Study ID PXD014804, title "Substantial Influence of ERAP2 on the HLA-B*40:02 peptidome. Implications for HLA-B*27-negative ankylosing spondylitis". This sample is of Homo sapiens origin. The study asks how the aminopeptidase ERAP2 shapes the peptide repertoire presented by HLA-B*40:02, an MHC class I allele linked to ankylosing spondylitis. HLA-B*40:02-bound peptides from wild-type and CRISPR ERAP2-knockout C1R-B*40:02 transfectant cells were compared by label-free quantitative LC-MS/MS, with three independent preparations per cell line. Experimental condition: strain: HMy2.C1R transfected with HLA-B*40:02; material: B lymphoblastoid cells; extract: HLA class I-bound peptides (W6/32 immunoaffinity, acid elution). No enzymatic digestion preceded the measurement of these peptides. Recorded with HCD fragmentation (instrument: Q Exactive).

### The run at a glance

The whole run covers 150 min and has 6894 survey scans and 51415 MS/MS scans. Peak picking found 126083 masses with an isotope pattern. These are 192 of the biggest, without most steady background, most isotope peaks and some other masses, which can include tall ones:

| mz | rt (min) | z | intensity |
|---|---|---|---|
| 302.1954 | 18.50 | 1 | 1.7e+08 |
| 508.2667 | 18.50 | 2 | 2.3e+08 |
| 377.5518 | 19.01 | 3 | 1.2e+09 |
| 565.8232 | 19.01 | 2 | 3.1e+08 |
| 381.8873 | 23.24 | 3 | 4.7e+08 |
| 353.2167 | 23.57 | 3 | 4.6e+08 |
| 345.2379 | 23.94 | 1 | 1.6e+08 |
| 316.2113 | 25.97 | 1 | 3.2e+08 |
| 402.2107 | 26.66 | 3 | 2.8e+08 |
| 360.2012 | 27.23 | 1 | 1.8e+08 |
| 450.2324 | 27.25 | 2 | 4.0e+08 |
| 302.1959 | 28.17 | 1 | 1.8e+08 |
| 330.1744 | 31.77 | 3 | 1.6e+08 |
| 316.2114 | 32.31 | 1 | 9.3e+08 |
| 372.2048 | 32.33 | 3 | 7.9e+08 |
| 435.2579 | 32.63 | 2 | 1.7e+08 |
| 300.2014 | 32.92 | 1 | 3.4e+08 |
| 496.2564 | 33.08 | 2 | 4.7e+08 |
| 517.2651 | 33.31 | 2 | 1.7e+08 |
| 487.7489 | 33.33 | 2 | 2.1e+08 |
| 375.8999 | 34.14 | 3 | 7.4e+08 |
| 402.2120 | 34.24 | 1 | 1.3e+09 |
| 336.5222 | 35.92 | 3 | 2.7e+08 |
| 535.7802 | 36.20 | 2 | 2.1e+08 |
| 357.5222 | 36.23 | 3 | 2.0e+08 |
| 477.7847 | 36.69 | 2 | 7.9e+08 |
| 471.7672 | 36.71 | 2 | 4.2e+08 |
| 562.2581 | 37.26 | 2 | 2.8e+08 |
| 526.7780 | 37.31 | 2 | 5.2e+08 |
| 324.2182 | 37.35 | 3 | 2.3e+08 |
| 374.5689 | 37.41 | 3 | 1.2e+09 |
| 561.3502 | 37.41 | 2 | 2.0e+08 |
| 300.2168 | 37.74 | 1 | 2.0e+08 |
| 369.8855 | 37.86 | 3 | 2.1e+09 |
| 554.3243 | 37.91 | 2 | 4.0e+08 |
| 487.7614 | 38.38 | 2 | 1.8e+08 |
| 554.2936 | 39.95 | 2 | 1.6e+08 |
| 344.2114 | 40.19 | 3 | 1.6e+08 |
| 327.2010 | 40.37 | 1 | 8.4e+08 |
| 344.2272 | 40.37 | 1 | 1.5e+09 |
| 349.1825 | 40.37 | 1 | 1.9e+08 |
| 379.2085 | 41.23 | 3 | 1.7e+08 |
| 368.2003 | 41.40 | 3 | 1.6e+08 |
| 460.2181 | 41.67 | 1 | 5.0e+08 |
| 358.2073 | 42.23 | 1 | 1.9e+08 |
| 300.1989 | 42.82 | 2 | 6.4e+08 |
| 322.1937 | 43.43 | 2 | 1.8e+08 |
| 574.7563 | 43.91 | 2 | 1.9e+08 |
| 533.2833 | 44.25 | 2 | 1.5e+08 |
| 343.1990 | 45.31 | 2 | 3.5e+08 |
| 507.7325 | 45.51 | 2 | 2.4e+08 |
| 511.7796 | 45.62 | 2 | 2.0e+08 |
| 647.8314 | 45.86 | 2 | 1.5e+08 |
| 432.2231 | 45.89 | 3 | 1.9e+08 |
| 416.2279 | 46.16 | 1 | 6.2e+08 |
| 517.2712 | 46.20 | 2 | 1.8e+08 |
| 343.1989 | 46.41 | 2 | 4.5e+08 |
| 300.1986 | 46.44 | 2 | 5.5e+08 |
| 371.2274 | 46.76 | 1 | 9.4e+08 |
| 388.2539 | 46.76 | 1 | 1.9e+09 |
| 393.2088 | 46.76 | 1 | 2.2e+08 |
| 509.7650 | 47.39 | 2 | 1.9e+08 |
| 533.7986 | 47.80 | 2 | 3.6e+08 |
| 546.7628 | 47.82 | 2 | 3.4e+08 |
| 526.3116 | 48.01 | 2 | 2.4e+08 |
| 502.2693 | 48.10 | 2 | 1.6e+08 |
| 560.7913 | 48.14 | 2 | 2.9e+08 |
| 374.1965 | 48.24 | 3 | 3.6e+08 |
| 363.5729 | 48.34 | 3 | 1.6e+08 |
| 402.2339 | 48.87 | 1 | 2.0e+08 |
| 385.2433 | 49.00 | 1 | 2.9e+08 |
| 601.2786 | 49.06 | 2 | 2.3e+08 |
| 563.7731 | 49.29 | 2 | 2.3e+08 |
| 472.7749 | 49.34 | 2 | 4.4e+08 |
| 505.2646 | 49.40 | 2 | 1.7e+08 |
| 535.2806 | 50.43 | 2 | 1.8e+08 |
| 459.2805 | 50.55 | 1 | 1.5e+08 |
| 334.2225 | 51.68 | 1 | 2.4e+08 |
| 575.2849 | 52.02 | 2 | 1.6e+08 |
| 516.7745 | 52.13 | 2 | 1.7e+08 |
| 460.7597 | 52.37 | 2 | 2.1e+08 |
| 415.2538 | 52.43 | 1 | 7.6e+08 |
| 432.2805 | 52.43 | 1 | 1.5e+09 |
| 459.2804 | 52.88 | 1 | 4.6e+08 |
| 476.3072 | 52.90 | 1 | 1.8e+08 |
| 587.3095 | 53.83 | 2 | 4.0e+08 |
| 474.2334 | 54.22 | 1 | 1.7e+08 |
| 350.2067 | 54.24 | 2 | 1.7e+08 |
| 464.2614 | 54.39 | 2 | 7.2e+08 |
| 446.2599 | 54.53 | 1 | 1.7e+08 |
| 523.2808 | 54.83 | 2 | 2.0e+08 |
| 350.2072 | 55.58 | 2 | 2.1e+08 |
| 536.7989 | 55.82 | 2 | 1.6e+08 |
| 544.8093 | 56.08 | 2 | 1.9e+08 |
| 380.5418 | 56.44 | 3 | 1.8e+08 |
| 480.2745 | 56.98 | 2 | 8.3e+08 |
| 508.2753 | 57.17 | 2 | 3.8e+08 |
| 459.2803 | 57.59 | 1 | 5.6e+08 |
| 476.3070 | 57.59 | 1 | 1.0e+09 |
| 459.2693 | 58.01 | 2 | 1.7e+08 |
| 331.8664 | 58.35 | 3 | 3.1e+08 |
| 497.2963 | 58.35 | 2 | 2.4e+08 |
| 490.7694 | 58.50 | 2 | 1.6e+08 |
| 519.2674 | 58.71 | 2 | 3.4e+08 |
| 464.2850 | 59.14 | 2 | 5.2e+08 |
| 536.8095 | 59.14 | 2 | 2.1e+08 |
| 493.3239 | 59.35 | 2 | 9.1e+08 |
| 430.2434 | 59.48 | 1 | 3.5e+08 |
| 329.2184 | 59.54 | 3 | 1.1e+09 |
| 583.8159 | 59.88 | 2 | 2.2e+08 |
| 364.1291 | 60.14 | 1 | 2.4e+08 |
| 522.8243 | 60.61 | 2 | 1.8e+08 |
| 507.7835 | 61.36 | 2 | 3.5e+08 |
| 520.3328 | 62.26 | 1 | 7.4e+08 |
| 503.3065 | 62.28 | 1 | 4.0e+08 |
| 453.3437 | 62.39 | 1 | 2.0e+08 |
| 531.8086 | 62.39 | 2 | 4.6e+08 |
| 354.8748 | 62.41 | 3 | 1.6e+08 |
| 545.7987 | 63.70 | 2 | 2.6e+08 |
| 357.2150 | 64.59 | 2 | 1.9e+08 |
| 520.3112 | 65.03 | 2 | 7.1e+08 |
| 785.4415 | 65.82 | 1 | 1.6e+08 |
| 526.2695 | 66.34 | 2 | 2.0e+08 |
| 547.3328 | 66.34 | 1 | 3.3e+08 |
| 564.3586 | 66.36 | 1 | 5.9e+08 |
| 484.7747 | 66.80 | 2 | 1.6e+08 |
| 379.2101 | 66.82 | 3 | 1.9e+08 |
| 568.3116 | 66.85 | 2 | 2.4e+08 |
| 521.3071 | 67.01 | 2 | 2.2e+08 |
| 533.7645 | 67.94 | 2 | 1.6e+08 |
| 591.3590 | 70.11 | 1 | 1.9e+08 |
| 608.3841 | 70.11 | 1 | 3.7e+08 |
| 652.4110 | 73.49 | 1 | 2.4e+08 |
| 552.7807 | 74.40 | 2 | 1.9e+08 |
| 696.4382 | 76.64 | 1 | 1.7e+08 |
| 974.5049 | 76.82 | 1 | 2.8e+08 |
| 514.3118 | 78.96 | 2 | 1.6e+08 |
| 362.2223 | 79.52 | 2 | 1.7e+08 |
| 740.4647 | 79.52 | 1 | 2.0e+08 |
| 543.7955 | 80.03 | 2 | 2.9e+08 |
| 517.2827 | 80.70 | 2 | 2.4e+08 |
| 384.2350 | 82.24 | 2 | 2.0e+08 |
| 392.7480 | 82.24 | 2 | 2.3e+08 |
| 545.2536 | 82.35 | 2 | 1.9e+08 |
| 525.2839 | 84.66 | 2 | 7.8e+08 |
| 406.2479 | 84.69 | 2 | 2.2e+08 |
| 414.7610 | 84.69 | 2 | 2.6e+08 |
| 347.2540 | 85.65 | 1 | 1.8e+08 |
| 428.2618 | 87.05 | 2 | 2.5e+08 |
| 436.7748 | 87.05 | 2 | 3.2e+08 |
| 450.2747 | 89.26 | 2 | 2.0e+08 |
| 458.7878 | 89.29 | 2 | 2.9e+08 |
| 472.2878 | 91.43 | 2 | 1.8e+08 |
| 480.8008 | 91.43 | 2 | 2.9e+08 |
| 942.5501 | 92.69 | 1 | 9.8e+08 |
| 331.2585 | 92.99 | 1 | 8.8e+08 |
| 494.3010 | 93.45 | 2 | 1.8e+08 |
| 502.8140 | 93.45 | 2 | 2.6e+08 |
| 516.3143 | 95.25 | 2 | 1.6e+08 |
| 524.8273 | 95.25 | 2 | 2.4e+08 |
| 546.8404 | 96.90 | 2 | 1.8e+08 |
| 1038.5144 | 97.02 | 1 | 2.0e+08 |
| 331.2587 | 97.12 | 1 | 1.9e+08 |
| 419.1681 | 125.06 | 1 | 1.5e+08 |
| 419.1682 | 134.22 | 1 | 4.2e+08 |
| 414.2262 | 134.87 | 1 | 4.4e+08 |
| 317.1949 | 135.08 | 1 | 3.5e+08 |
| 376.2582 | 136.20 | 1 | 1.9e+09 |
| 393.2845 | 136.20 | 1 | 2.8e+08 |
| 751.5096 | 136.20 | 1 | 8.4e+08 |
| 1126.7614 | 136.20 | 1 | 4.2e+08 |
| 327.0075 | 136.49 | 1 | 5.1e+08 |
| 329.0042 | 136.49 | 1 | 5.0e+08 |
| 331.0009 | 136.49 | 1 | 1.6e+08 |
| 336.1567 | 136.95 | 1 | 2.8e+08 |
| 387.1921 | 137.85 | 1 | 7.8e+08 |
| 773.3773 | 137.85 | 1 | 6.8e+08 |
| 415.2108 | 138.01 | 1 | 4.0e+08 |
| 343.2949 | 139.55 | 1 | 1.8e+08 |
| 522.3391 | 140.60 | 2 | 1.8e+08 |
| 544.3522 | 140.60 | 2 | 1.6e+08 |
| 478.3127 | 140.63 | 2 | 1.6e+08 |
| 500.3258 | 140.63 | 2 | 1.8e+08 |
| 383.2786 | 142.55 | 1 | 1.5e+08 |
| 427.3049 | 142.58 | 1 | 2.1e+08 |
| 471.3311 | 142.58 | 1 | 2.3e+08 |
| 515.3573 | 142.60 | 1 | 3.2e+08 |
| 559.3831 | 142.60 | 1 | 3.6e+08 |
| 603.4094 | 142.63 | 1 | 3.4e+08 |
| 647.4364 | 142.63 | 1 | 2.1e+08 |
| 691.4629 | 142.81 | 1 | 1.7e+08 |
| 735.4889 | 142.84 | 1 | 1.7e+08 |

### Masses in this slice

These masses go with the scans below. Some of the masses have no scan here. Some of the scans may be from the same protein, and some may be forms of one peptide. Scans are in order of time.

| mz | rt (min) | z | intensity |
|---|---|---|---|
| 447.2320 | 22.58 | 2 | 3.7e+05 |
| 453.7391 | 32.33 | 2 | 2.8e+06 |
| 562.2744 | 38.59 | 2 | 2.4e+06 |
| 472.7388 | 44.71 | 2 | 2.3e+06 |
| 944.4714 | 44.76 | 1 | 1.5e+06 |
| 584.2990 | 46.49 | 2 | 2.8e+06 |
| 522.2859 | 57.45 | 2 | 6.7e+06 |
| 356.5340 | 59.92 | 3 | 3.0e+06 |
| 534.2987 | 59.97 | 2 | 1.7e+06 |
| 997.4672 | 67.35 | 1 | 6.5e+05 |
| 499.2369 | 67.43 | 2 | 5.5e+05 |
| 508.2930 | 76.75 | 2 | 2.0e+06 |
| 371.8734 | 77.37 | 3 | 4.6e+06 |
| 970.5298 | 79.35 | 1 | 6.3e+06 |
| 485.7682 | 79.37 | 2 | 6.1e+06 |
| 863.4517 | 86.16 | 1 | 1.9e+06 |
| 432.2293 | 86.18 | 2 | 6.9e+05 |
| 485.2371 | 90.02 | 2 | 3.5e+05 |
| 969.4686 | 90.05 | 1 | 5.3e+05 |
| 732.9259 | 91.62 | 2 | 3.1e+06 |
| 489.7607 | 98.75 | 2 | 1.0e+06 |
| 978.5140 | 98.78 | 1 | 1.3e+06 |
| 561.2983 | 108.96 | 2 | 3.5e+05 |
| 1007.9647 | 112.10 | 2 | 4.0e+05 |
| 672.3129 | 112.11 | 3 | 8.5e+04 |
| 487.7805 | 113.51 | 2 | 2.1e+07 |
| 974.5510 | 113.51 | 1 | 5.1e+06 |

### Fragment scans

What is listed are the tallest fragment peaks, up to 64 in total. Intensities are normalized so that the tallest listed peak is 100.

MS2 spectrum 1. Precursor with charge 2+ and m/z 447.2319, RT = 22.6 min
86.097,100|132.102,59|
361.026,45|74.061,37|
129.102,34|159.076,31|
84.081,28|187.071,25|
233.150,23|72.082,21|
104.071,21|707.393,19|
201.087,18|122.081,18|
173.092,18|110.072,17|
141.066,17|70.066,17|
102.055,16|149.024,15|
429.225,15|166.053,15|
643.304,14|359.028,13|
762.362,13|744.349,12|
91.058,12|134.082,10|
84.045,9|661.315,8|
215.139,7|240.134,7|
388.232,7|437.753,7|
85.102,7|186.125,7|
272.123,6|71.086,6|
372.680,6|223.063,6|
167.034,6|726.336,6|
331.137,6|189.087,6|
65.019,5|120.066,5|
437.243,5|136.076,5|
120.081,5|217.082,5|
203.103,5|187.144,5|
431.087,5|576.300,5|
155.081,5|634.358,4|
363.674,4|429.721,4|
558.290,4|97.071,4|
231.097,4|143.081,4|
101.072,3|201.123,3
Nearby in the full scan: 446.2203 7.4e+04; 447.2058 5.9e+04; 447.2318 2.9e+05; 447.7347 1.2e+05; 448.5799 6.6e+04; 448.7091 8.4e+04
Assignment: GEGKSTTTI [leaning, 65%] or another sequence or form [doubtful, 35%]
Marked peaks:
| m/z | ion |
|---|---|
| 132.102 | y1 |
| 233.150 | y2 |
| 707.393 | y7 |
| 187.071 | b2 |
| 661.315 | b7 |
| 762.362 | b8 |
| 215.139 | y2-H2O |
| 272.123 | b6-NH3²⁺ |
| 643.304 | b7-H2O |
| 744.349 | b8-H2O |
| 372.680 | b8-H2O²⁺ |
| 159.076 | a2 |
| 74.061 | immonium T |
| 84.045 | immonium E-H2O |
| 84.081 | immonium K-NH3 |
| 86.097 | immonium L/I |
| 102.055 | immonium E |

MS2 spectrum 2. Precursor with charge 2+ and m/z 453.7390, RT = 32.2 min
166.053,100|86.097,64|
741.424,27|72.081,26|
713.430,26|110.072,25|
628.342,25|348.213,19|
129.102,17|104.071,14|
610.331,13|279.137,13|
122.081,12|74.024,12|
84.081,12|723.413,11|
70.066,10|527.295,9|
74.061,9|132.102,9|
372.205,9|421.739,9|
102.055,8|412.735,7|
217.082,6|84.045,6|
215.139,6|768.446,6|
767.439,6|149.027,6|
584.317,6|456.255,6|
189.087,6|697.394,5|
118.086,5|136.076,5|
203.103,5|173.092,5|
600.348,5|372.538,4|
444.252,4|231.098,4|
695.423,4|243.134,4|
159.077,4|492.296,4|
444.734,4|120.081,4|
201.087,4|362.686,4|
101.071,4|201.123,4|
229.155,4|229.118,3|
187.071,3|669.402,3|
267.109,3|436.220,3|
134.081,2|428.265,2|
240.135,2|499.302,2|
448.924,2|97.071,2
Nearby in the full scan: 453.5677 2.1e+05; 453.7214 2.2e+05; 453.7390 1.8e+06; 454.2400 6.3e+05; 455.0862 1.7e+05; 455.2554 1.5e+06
Assignment: REAVATIM[Oxidation] [fairly confident, 90%] or EIQRTLM[Oxidation] [doubtful, 5%]
Marked peaks under the best match:
| m/z | ion |
|---|---|
| 166.053 | y1 |
| 279.137 | y2 |
| 456.255 | b4 |
| 527.295 | b5 |
| 628.342 | b6 |
| 741.424 | b7 |
| 215.139 | y2-CH4SO |
| 610.331 | b6-H2O |
| 723.413 | b7-H2O |
| 428.265 | a4 |
| 499.302 | a5 |
| 600.348 | a6 |
| 713.430 | a7 |
| 421.739 | prec-CH4SO²⁺ |
| 444.734 | prec-H2O²⁺ |
| 173.092 | int AT |
| 201.087 | int EA |
| 72.081 | immonium V |
| 74.061 | immonium T |
| 84.045 | immonium E-H2O |
| 86.097 | immonium L/I |
| 102.055 | immonium E |

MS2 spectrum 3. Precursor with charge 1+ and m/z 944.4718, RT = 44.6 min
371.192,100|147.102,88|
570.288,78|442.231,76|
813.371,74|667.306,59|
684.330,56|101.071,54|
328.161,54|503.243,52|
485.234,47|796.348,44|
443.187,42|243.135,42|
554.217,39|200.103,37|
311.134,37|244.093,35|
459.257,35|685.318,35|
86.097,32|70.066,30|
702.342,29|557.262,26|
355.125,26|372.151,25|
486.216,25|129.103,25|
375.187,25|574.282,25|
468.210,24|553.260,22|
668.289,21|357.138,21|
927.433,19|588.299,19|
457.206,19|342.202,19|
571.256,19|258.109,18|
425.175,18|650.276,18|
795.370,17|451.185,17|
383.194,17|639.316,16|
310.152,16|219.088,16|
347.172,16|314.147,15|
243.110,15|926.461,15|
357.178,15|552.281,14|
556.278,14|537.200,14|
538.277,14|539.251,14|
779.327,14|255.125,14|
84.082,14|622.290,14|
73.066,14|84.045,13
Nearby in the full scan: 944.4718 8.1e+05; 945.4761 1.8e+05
Assignment: LEQAQNEL [confident, 99%]
Marked peaks:
| m/z | ion |
|---|---|
| 375.187 | y3 |
| 503.243 | y4 |
| 574.282 | y5 |
| 702.342 | y6 |
| 243.135 | b2 |
| 371.192 | b3 |
| 442.231 | b4 |
| 570.288 | b5 |
| 684.330 | b6 |
| 813.371 | b7 |
| 357.178 | y3-H2O |
| 485.234 | y4-H2O |
| 486.216 | y4-NH3 |
| 556.278 | y5-H2O |
| 685.318 | y6-NH3 |
| 552.281 | b5-H2O |
| 553.260 | b5-NH3 |
| 667.306 | b6-NH3 |
| 795.370 | b7-H2O |
| 796.348 | b7-NH3 |
| 926.461 | prec-H2O |
| 927.433 | prec-NH3 |
| 200.103 | int QA |
| 243.110 | int QN |
| 244.093 | int NE |
| 258.109 | int EQ |
| 314.147 | int AQN |
| 328.161 | int QAQ |
| 372.151 | int QNE |
| 443.187 | int AQNE |
| 457.206 | int EQAQ |
| 84.045 | immonium E-H2O |
| 86.097 | immonium L/I |
| 101.071 | immonium Q |

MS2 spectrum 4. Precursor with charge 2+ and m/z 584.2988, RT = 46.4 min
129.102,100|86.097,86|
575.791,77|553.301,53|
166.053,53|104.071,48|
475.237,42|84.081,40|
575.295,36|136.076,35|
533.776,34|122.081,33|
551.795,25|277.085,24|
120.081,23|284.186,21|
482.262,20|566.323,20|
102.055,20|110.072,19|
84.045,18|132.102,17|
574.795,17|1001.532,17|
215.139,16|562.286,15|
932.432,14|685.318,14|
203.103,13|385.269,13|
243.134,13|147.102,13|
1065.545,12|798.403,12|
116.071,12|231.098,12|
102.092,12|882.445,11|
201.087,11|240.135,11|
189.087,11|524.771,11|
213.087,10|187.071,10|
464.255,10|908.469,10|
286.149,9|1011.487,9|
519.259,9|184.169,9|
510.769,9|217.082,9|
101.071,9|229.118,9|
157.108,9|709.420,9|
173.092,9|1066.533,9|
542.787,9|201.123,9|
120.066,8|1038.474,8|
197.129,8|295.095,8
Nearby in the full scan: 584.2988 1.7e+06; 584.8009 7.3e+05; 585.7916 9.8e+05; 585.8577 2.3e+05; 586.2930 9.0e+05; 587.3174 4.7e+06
Assignment: REWYTGRVT [confident, 99%]
Marked peaks:
| m/z | ion |
|---|---|
| 120.066 | y1 |
| 882.445 | y7 |
| 1011.487 | y8 |
| 286.149 | b2 |
| 475.237 | b7²⁺ |
| 524.771 | b8²⁺ |
| 102.055 | y1-H2O |
| 201.123 | y2-H2O |
| 932.432 | b7-NH3 |
| 575.295 | prec-H2O²⁺ |
| 575.791 | prec-NH3²⁺ |
| 84.045 | immonium E-H2O |
| 136.076 | immonium Y |

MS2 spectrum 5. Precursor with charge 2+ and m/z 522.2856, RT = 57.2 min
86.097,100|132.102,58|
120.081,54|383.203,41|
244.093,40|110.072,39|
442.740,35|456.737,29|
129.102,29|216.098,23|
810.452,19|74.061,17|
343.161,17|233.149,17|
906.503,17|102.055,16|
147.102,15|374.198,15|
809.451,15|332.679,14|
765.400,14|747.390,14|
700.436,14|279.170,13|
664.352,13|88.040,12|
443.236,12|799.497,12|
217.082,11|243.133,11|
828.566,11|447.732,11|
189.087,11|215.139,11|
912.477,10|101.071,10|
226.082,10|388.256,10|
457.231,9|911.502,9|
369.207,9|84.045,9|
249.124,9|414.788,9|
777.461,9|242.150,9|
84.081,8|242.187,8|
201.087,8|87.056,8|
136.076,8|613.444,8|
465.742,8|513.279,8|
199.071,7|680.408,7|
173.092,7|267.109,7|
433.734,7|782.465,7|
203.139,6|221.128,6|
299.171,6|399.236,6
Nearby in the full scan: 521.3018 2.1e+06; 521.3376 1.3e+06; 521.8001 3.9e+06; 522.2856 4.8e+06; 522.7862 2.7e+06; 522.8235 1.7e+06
Assignment: HERLQTFL [confident, 99%]
Marked peaks:
| m/z | ion |
|---|---|
| 132.102 | y1 |
| 279.170 | y2 |
| 777.461 | y6 |
| 906.503 | y7 |
| 267.109 | b2 |
| 664.352 | b5 |
| 332.679 | b5²⁺ |
| 765.400 | b6 |
| 383.203 | b6²⁺ |
| 456.737 | b7²⁺ |
| 747.390 | b6-H2O |
| 374.198 | b6-H2O²⁺ |
| 447.732 | b7-H2O²⁺ |
| 513.279 | prec-H2O²⁺ |
| 221.128 | int TF-CO |
| 242.150 | int LQ |
| 249.124 | int TF |
| 399.236 | int ERL |
| 74.061 | immonium T |
| 84.045 | immonium E-H2O |
| 86.097 | immonium L/I |
| 101.071 | immonium Q |
| 102.055 | immonium E |
| 110.072 | immonium H |
| 120.081 | immonium F |
Likely interfering peptide: NEVAQLKQL/2 at m/z 521.80, with b2 244.093, b3 343.161, y3 388.256, y6 700.436, y7 799.497

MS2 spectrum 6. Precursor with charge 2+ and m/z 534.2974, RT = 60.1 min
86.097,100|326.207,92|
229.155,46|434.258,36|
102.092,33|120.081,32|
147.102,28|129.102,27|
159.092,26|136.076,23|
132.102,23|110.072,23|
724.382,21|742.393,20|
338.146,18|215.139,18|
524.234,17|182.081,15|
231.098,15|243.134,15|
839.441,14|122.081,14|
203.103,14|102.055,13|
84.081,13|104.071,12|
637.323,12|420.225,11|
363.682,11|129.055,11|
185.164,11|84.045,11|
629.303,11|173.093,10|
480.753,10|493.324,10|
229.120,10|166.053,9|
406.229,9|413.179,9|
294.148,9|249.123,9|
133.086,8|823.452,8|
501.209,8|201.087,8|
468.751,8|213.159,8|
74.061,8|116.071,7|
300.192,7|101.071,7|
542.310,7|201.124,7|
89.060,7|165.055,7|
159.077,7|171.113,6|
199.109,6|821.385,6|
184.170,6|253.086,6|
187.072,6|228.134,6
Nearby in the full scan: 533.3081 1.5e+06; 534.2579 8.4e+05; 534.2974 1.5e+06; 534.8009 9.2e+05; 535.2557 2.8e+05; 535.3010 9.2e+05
Assignment: AEHYKIPPL [confident, 99%]
Marked peaks:
| m/z | ion |
|---|---|
| 132.102 | y1 |
| 229.155 | y2 |
| 326.207 | y3 |
| 434.258 | y7²⁺ |
| 201.087 | b2 |
| 338.146 | b3 |
| 501.209 | b4 |
| 629.303 | b5 |
| 742.393 | b6 |
| 839.441 | b7 |
| 420.225 | b7²⁺ |
| 468.751 | b8²⁺ |
| 724.382 | b6-H2O |
| 173.093 | a2 |
| 542.310 | int HYKI |
| 84.045 | immonium E-H2O |
| 84.081 | immonium K-NH3 |
| 86.097 | immonium L/I |
| 102.055 | immonium E |
| 110.072 | immonium H |
| 136.076 | immonium Y |

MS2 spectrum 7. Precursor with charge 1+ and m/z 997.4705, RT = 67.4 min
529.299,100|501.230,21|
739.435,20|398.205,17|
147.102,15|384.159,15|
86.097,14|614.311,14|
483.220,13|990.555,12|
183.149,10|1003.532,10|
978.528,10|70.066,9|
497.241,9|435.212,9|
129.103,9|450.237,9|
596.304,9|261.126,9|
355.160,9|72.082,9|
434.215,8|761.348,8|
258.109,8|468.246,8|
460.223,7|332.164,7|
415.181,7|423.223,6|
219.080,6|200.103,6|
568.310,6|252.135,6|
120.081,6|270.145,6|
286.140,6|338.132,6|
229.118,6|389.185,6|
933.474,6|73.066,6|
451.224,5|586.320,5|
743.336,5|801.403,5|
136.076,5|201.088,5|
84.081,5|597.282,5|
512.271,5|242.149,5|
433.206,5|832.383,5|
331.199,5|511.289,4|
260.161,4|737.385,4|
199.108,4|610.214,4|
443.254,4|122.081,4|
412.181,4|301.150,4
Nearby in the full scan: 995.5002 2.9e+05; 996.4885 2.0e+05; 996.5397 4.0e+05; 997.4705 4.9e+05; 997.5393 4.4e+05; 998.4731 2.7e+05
Assignment: AETAGAIM[Oxidation]AF [confident, 99%]
Marked peaks:
| m/z | ion |
|---|---|
| 384.159 | y3 |
| 497.241 | y4 |
| 201.088 | b2 |
| 501.230 | b6 |
| 614.311 | b7 |
| 761.348 | b8 |
| 832.383 | b9 |
| 412.181 | b5-H2O |
| 483.220 | b6-H2O |
| 596.304 | b7-H2O |
| 743.336 | b8-H2O |
| 586.320 | a7 |
| 200.103 | int AGA |
| 242.149 | int GAI |
| 301.150 | int TAGA |
| 332.164 | int AIM[Oxidation] |
| 389.185 | int GAIM[Oxidation] |
| 86.097 | immonium L/I |
| 120.081 | immonium F |

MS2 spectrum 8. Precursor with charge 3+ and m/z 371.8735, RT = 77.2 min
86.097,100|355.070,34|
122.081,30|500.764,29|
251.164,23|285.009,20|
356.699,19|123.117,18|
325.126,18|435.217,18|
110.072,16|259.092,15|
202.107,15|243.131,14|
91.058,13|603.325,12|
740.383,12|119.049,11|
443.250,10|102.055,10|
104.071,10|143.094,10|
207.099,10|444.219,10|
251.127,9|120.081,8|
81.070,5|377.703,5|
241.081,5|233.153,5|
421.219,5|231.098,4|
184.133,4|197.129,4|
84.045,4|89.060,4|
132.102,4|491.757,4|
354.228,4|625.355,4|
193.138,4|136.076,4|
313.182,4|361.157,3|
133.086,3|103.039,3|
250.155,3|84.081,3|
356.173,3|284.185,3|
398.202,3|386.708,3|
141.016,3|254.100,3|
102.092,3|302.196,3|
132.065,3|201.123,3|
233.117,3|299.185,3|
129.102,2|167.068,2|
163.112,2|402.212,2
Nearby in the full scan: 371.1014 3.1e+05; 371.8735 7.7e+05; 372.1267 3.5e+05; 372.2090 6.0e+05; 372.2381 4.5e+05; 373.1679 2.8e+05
Assignment: IDARIFHEL [fairly confident, 95%]
Marked peaks:
| m/z | ion |
|---|---|
| 132.102 | y1 |
| 398.202 | y3 |
| 443.250 | y7²⁺ |
| 500.764 | y8²⁺ |
| 491.757 | b8²⁺ |
| 243.131 | y2-H2O |
| 201.123 | a2 |
| 84.045 | immonium E-H2O |
| 86.097 | immonium L/I |
| 102.055 | immonium E |
| 110.072 | immonium H |
| 120.081 | immonium F |

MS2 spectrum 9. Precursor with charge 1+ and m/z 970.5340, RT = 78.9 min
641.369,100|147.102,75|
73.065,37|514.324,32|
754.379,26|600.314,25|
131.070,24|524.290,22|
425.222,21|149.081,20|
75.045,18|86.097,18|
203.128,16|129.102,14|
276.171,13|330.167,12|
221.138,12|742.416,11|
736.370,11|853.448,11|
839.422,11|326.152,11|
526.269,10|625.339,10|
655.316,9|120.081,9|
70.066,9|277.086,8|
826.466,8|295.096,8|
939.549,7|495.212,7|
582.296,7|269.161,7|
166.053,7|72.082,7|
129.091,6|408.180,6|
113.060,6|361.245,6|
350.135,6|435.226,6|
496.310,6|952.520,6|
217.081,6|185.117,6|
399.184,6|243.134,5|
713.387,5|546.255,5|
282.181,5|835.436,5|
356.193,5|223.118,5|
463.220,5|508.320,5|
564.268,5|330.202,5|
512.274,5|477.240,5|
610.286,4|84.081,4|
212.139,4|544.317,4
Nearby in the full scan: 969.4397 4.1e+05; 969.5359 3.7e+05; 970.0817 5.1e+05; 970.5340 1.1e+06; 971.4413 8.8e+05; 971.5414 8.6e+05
Assignment: YEGIFKTL [fairly confident, 90%]
Marked peaks:
| m/z | ion |
|---|---|
| 361.245 | y3 |
| 508.320 | y4 |
| 350.135 | b3 |
| 463.220 | b4 |
| 610.286 | b5 |
| 839.422 | b7 |
| 435.226 | a4 |
| 582.296 | a5 |
| 952.520 | prec-H2O |
| 84.081 | immonium K-NH3 |
| 86.097 | immonium L/I |
| 120.081 | immonium F |
Likely interfering peptide: VETPPMVVV/1 at m/z 970.53, with b3 330.167, y5 544.317, y6 641.369, b6 655.316, y7 742.416, b7 754.379, b8 853.448

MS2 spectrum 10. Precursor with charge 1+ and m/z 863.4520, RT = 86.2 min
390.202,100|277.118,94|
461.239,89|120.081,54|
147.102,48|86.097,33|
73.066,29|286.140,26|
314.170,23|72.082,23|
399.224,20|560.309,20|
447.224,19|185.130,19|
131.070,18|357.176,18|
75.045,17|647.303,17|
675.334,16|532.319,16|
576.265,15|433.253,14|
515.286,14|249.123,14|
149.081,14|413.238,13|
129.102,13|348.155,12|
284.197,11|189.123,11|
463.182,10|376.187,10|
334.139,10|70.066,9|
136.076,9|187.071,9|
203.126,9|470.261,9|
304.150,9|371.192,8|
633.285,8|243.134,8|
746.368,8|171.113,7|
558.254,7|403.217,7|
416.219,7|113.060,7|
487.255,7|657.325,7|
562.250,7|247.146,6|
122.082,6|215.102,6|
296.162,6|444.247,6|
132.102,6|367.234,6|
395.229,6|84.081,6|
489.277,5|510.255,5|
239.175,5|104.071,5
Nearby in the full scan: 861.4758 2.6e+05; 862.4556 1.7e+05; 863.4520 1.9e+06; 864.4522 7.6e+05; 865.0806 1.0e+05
Assignment: FELAVDAV [confident, 99%]
Marked peaks:
| m/z | ion |
|---|---|
| 189.123 | y2 |
| 304.150 | y3 |
| 403.217 | y4 |
| 277.118 | b2 |
| 390.202 | b3 |
| 461.239 | b4 |
| 560.309 | b5 |
| 675.334 | b6 |
| 746.368 | b7 |
| 171.113 | y2-H2O |
| 286.140 | y3-H2O |
| 657.325 | b6-H2O |
| 249.123 | a2 |
| 185.130 | int LA |
| 187.071 | int DA |
| 215.102 | int VD |
| 243.134 | int EL |
| 284.197 | int LAV |
| 296.162 | int ELA-H2O |
| 314.170 | int ELA |
| 357.176 | int AVDA |
| 399.224 | int LAVD |
| 413.238 | int ELAV |
| 72.082 | immonium V |
| 86.097 | immonium L/I |
| 120.081 | immonium F |

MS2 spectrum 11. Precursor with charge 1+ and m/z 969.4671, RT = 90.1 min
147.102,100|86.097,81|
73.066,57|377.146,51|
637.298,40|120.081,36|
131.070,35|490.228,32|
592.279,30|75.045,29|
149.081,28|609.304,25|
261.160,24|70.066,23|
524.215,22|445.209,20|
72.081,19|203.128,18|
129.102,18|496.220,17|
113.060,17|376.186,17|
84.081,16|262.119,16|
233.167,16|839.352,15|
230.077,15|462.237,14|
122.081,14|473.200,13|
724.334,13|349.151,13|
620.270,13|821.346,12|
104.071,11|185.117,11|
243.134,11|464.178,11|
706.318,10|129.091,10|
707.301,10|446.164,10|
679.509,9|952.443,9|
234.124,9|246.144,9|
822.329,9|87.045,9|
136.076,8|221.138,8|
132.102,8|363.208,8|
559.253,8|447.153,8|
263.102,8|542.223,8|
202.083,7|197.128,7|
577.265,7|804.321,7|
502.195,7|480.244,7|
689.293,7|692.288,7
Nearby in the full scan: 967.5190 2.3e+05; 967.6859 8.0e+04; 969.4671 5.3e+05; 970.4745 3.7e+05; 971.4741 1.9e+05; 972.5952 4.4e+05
Assignment: IFDNFSNL [fairly confident, 95%]
Marked peaks:
| m/z | ion |
|---|---|
| 132.102 | y1 |
| 246.144 | y2 |
| 480.244 | y4 |
| 261.160 | b2 |
| 376.186 | b3 |
| 490.228 | b4 |
| 637.298 | b5 |
| 724.334 | b6 |
| 462.237 | y4-H2O |
| 577.265 | y5-NH3 |
| 692.288 | y6-NH3 |
| 839.352 | y7-NH3 |
| 473.200 | b4-NH3 |
| 620.270 | b5-NH3 |
| 706.318 | b6-H2O |
| 707.301 | b6-NH3 |
| 821.346 | b7-NH3 |
| 233.167 | a2 |
| 609.304 | a5 |
| 952.443 | prec-NH3 |
| 349.151 | int NFS |
| 377.146 | int FDN |
| 464.178 | int DNFS |
| 524.215 | int FDNF |
| 86.097 | immonium L/I |
| 120.081 | immonium F |

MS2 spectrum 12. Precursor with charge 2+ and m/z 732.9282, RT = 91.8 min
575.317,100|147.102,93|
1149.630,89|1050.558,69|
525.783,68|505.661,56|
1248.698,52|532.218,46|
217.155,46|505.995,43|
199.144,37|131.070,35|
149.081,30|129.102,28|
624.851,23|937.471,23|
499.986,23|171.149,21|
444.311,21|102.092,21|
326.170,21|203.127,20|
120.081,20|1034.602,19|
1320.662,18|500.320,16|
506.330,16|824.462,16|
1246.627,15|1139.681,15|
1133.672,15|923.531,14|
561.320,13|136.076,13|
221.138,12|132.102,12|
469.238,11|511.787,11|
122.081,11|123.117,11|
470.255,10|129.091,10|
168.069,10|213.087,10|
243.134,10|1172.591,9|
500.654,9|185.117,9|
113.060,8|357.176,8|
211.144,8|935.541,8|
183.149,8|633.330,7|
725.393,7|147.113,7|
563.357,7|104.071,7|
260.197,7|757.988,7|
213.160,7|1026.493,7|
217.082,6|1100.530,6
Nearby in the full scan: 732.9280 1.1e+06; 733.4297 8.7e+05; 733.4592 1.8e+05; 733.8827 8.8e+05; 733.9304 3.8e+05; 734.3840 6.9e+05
Assignment: DPLPGRSDVLVVVV [fairly confident, 90%]
Marked peaks:
| m/z | ion |
|---|---|
| 217.155 | y2 |
| 1139.681 | y11 |
| 213.087 | b2 |
| 326.170 | b3 |
| 937.471 | b9 |
| 469.238 | b9²⁺ |
| 1050.558 | b10 |
| 525.783 | b10²⁺ |
| 1149.630 | b11 |
| 575.317 | b11²⁺ |
| 1248.698 | b12 |
| 624.851 | b12²⁺ |
| 199.144 | y2-H2O |

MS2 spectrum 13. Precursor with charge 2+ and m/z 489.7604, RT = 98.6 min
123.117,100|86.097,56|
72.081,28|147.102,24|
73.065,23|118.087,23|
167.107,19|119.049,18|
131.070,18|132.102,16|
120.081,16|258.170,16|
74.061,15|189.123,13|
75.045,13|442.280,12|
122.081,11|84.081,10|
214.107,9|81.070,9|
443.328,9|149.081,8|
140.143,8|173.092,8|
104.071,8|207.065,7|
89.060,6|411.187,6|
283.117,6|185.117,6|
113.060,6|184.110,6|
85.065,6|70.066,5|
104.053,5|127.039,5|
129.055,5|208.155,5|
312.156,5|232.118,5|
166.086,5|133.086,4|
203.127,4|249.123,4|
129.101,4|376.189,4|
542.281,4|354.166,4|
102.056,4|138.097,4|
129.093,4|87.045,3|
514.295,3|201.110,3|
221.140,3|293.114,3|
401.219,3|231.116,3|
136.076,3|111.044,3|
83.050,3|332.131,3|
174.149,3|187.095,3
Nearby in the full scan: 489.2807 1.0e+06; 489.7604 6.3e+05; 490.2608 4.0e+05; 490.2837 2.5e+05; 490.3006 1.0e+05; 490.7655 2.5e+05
Assignment: EELGLFTAV [fairly confident, 90%]
Marked peaks:
| m/z | ion |
|---|---|
| 118.087 | y1 |
| 189.123 | y2 |
| 542.281 | b5 |
| 354.166 | b3-H2O |
| 411.187 | b4-H2O |
| 102.056 | a1 |
| 72.081 | immonium V |
| 74.061 | immonium T |
| 86.097 | immonium L/I |
| 120.081 | immonium F |

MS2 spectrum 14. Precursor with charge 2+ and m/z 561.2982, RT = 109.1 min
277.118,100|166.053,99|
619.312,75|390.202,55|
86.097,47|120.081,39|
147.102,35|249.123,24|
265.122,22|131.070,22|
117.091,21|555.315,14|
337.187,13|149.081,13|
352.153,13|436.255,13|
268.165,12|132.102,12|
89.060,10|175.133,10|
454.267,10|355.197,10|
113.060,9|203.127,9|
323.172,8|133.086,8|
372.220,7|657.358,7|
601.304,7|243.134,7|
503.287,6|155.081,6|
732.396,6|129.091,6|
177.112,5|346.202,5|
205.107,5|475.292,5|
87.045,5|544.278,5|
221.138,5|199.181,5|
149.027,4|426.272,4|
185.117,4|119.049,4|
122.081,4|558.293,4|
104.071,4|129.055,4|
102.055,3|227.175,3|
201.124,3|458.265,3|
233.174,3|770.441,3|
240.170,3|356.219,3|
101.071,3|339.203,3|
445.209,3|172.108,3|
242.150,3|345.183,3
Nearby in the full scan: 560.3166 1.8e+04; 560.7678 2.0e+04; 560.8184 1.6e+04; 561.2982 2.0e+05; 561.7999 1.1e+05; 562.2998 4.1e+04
Assignment: FEILPGLSVM[Oxidation] [confident, 99%]
Marked peaks:
| m/z | ion |
|---|---|
| 166.053 | y1 |
| 265.122 | y2 |
| 352.153 | y3 |
| 619.312 | y6 |
| 732.396 | y7 |
| 277.118 | b2 |
| 390.202 | b3 |
| 503.287 | b4 |
| 657.358 | b6 |
| 770.441 | b7 |
| 201.124 | y2-CH4SO |
| 555.315 | y6-CH4SO |
| 601.304 | y6-H2O |
| 249.123 | a2 |
| 475.292 | a4 |
| 155.081 | int PG |
| 199.181 | int IL-CO |
| 227.175 | int IL |
| 243.134 | int EI |
| 268.165 | int LPG |
| 355.197 | int PGLS |
| 356.219 | int EIL |
| 454.267 | int PGLSV |
| 86.097 | immonium L/I |
| 102.055 | immonium E |
| 120.081 | immonium F |

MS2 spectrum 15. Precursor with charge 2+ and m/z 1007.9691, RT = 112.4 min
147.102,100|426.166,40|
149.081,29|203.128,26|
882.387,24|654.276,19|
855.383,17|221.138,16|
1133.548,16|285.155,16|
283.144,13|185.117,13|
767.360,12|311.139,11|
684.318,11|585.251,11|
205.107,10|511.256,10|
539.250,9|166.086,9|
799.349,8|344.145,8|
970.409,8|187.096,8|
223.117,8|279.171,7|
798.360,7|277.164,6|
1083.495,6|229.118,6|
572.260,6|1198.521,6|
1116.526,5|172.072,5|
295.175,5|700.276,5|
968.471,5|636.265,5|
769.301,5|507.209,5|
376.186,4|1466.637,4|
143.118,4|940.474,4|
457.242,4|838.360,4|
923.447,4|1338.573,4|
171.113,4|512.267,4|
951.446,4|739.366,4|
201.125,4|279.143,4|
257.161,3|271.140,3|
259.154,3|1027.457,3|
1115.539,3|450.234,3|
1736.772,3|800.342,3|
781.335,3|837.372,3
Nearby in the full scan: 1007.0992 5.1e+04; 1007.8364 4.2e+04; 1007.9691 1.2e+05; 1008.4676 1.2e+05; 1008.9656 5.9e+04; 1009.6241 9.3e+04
Assignment: FYDIDLDPETEQVNGLF [confident, 99%]
Marked peaks:
| m/z | ion |
|---|---|
| 166.086 | y1 |
| 279.171 | y2 |
| 450.234 | y4 |
| 1133.548 | y10 |
| 311.139 | b2 |
| 426.166 | b3 |
| 539.250 | b4 |
| 654.276 | b5 |
| 767.360 | b6 |
| 882.387 | b7 |
| 1338.573 | b11 |
| 1466.637 | b12 |
| 1736.772 | b15 |
| 1115.539 | y10-H2O |
| 1116.526 | y10-NH3 |
| 636.265 | b5-H2O |
| 283.144 | a2 |
| 511.256 | a4 |
| 739.366 | a6 |
| 271.140 | int VNG |
| 285.155 | int NGL |
| 344.145 | int DID |
| 507.209 | int YDID |
| 585.251 | int PETEQ |
| 684.318 | int PETEQV |

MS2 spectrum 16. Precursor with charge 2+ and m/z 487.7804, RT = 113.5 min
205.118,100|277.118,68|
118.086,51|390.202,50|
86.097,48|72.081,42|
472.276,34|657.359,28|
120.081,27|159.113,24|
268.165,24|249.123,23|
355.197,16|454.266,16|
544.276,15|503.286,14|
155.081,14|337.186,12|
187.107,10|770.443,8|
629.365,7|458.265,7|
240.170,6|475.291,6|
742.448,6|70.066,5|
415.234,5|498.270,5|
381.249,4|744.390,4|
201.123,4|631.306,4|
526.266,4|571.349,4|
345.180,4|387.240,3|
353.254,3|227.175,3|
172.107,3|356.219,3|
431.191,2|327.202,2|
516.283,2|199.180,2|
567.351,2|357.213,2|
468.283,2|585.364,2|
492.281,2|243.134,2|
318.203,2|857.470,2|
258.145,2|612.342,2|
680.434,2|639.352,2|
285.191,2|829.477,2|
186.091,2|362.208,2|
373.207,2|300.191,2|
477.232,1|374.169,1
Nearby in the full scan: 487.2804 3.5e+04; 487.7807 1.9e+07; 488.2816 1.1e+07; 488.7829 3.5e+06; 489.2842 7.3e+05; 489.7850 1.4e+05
Relative to scan 14, this peptide measures about 147.04 Da lighter. Recurring here: that scan's b2, b3, b4, b6 and b7. Shifted by that mass: that scan's y2 to 118.086 (y1 here), y3 to 205.118 (y2 here), y6 to 472.276 (y5 here), y7 to 585.364 (y6 here).
Assignment: FEILPGLSV [confident, 99%]
Marked peaks:
| m/z | ion |
|---|---|
| 118.086 | y1 |
| 205.118 | y2 |
| 318.203 | y3 |
| 472.276 | y5 |
| 585.364 | y6 |
| 277.118 | b2 |
| 390.202 | b3 |
| 503.286 | b4 |
| 657.359 | b6 |
| 770.443 | b7 |
| 857.470 | b8 |
| 187.107 | y2-H2O |
| 300.191 | y3-H2O |
| 357.213 | y4-H2O |
| 454.266 | y5-H2O |
| 567.351 | y6-H2O |
| 680.434 | y7-H2O |
| 639.352 | b6-H2O |
| 249.123 | a2 |
| 362.208 | a3 |
| 475.291 | a4 |
| 629.365 | a6 |
| 742.448 | a7 |
| 829.477 | a8 |
| 155.081 | int PG |
| 199.180 | int IL-CO |
| 201.123 | int LS |
| 227.175 | int IL |
| 243.134 | int EI |
| 258.145 | int GLS |
| 268.165 | int LPG |
| 355.197 | int PGLS |
| 356.219 | int EIL |
| 381.249 | int ILPG |
| 70.066 | immonium P |
| 72.081 | immonium V |
| 86.097 | immonium L/I |
| 120.081 | immonium F |

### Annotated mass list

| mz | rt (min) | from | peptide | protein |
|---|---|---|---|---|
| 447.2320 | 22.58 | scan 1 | GEGKSTTTI (uncertain) | MTHFD1, if the peptide is right |
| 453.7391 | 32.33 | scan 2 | REAVATIM[Oxidation] | PRC1 |
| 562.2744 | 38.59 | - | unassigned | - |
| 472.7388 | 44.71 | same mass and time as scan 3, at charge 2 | LEQAQNEL | WTAP |
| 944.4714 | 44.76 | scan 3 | LEQAQNEL | WTAP |
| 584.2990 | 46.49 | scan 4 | REWYTGRVT | MORC2 |
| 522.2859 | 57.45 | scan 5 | HERLQTFL | HAT1 |
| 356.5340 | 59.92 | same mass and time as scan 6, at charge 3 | AEHYKIPPL | TADA3 |
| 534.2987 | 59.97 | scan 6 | AEHYKIPPL | TADA3 |
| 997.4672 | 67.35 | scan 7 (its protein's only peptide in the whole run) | AETAGAIM[Oxidation]AF | SLC29A1 (rests on one peptide) |
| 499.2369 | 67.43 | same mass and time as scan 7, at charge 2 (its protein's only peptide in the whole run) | AETAGAIM[Oxidation]AF | SLC29A1 (rests on one peptide) |
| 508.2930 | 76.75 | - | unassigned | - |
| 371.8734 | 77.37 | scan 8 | IDARIFHEL | MTHFD1 |
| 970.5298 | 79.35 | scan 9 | YEGIFKTL | ATXN2L |
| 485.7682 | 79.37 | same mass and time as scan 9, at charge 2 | YEGIFKTL | ATXN2L |
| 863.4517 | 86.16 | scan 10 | FELAVDAV | ATXN2L |
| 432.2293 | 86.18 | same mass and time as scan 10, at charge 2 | FELAVDAV | ATXN2L |
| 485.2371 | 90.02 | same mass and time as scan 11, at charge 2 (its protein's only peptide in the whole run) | IFDNFSNL | ZNF195 (rests on one peptide) |
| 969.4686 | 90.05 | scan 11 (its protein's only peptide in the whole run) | IFDNFSNL | ZNF195 (rests on one peptide) |
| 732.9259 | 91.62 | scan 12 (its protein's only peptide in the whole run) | DPLPGRSDVLVVVV | GGA1 (rests on one peptide) |
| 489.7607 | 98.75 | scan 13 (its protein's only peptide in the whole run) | EELGLFTAV | NR1D1 (rests on one peptide) |
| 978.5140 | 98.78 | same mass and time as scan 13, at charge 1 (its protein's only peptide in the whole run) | EELGLFTAV | NR1D1 (rests on one peptide) |
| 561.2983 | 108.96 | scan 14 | FEILPGLSVM[Oxidation] | NDUFA1 |
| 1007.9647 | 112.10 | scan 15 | FYDIDLDPETEQVNGLF | MTHFD1 |
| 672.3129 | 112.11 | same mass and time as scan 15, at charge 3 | FYDIDLDPETEQVNGLF | MTHFD1 |
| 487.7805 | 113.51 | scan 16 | FEILPGLSV | NDUFA1 |
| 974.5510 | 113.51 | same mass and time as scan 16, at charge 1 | FEILPGLSV | NDUFA1 |

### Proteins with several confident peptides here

- Scans 8 and 15: 2 peptides of C-1-tetrahydrofolate synthase, cytoplasmic (MTHFD1, P11586). These scans cover residues 460-468 and 919-935 of its 935 residues. Scan 1 may belong here too.
- Scans 9 and 10: 2 peptides of Ataxin-2-like protein (ATXN2L, Q8WWM7). These scans cover residues 145-152 and 156-163 of its 1075 residues.
- Scans 14 and 16: 2 peptides of NADH dehydrogenase [ubiquinone] 1 alpha subcomplex subunit 1 (NDUFA1, O15239). These scans cover residues 3-12 of its 70 residues.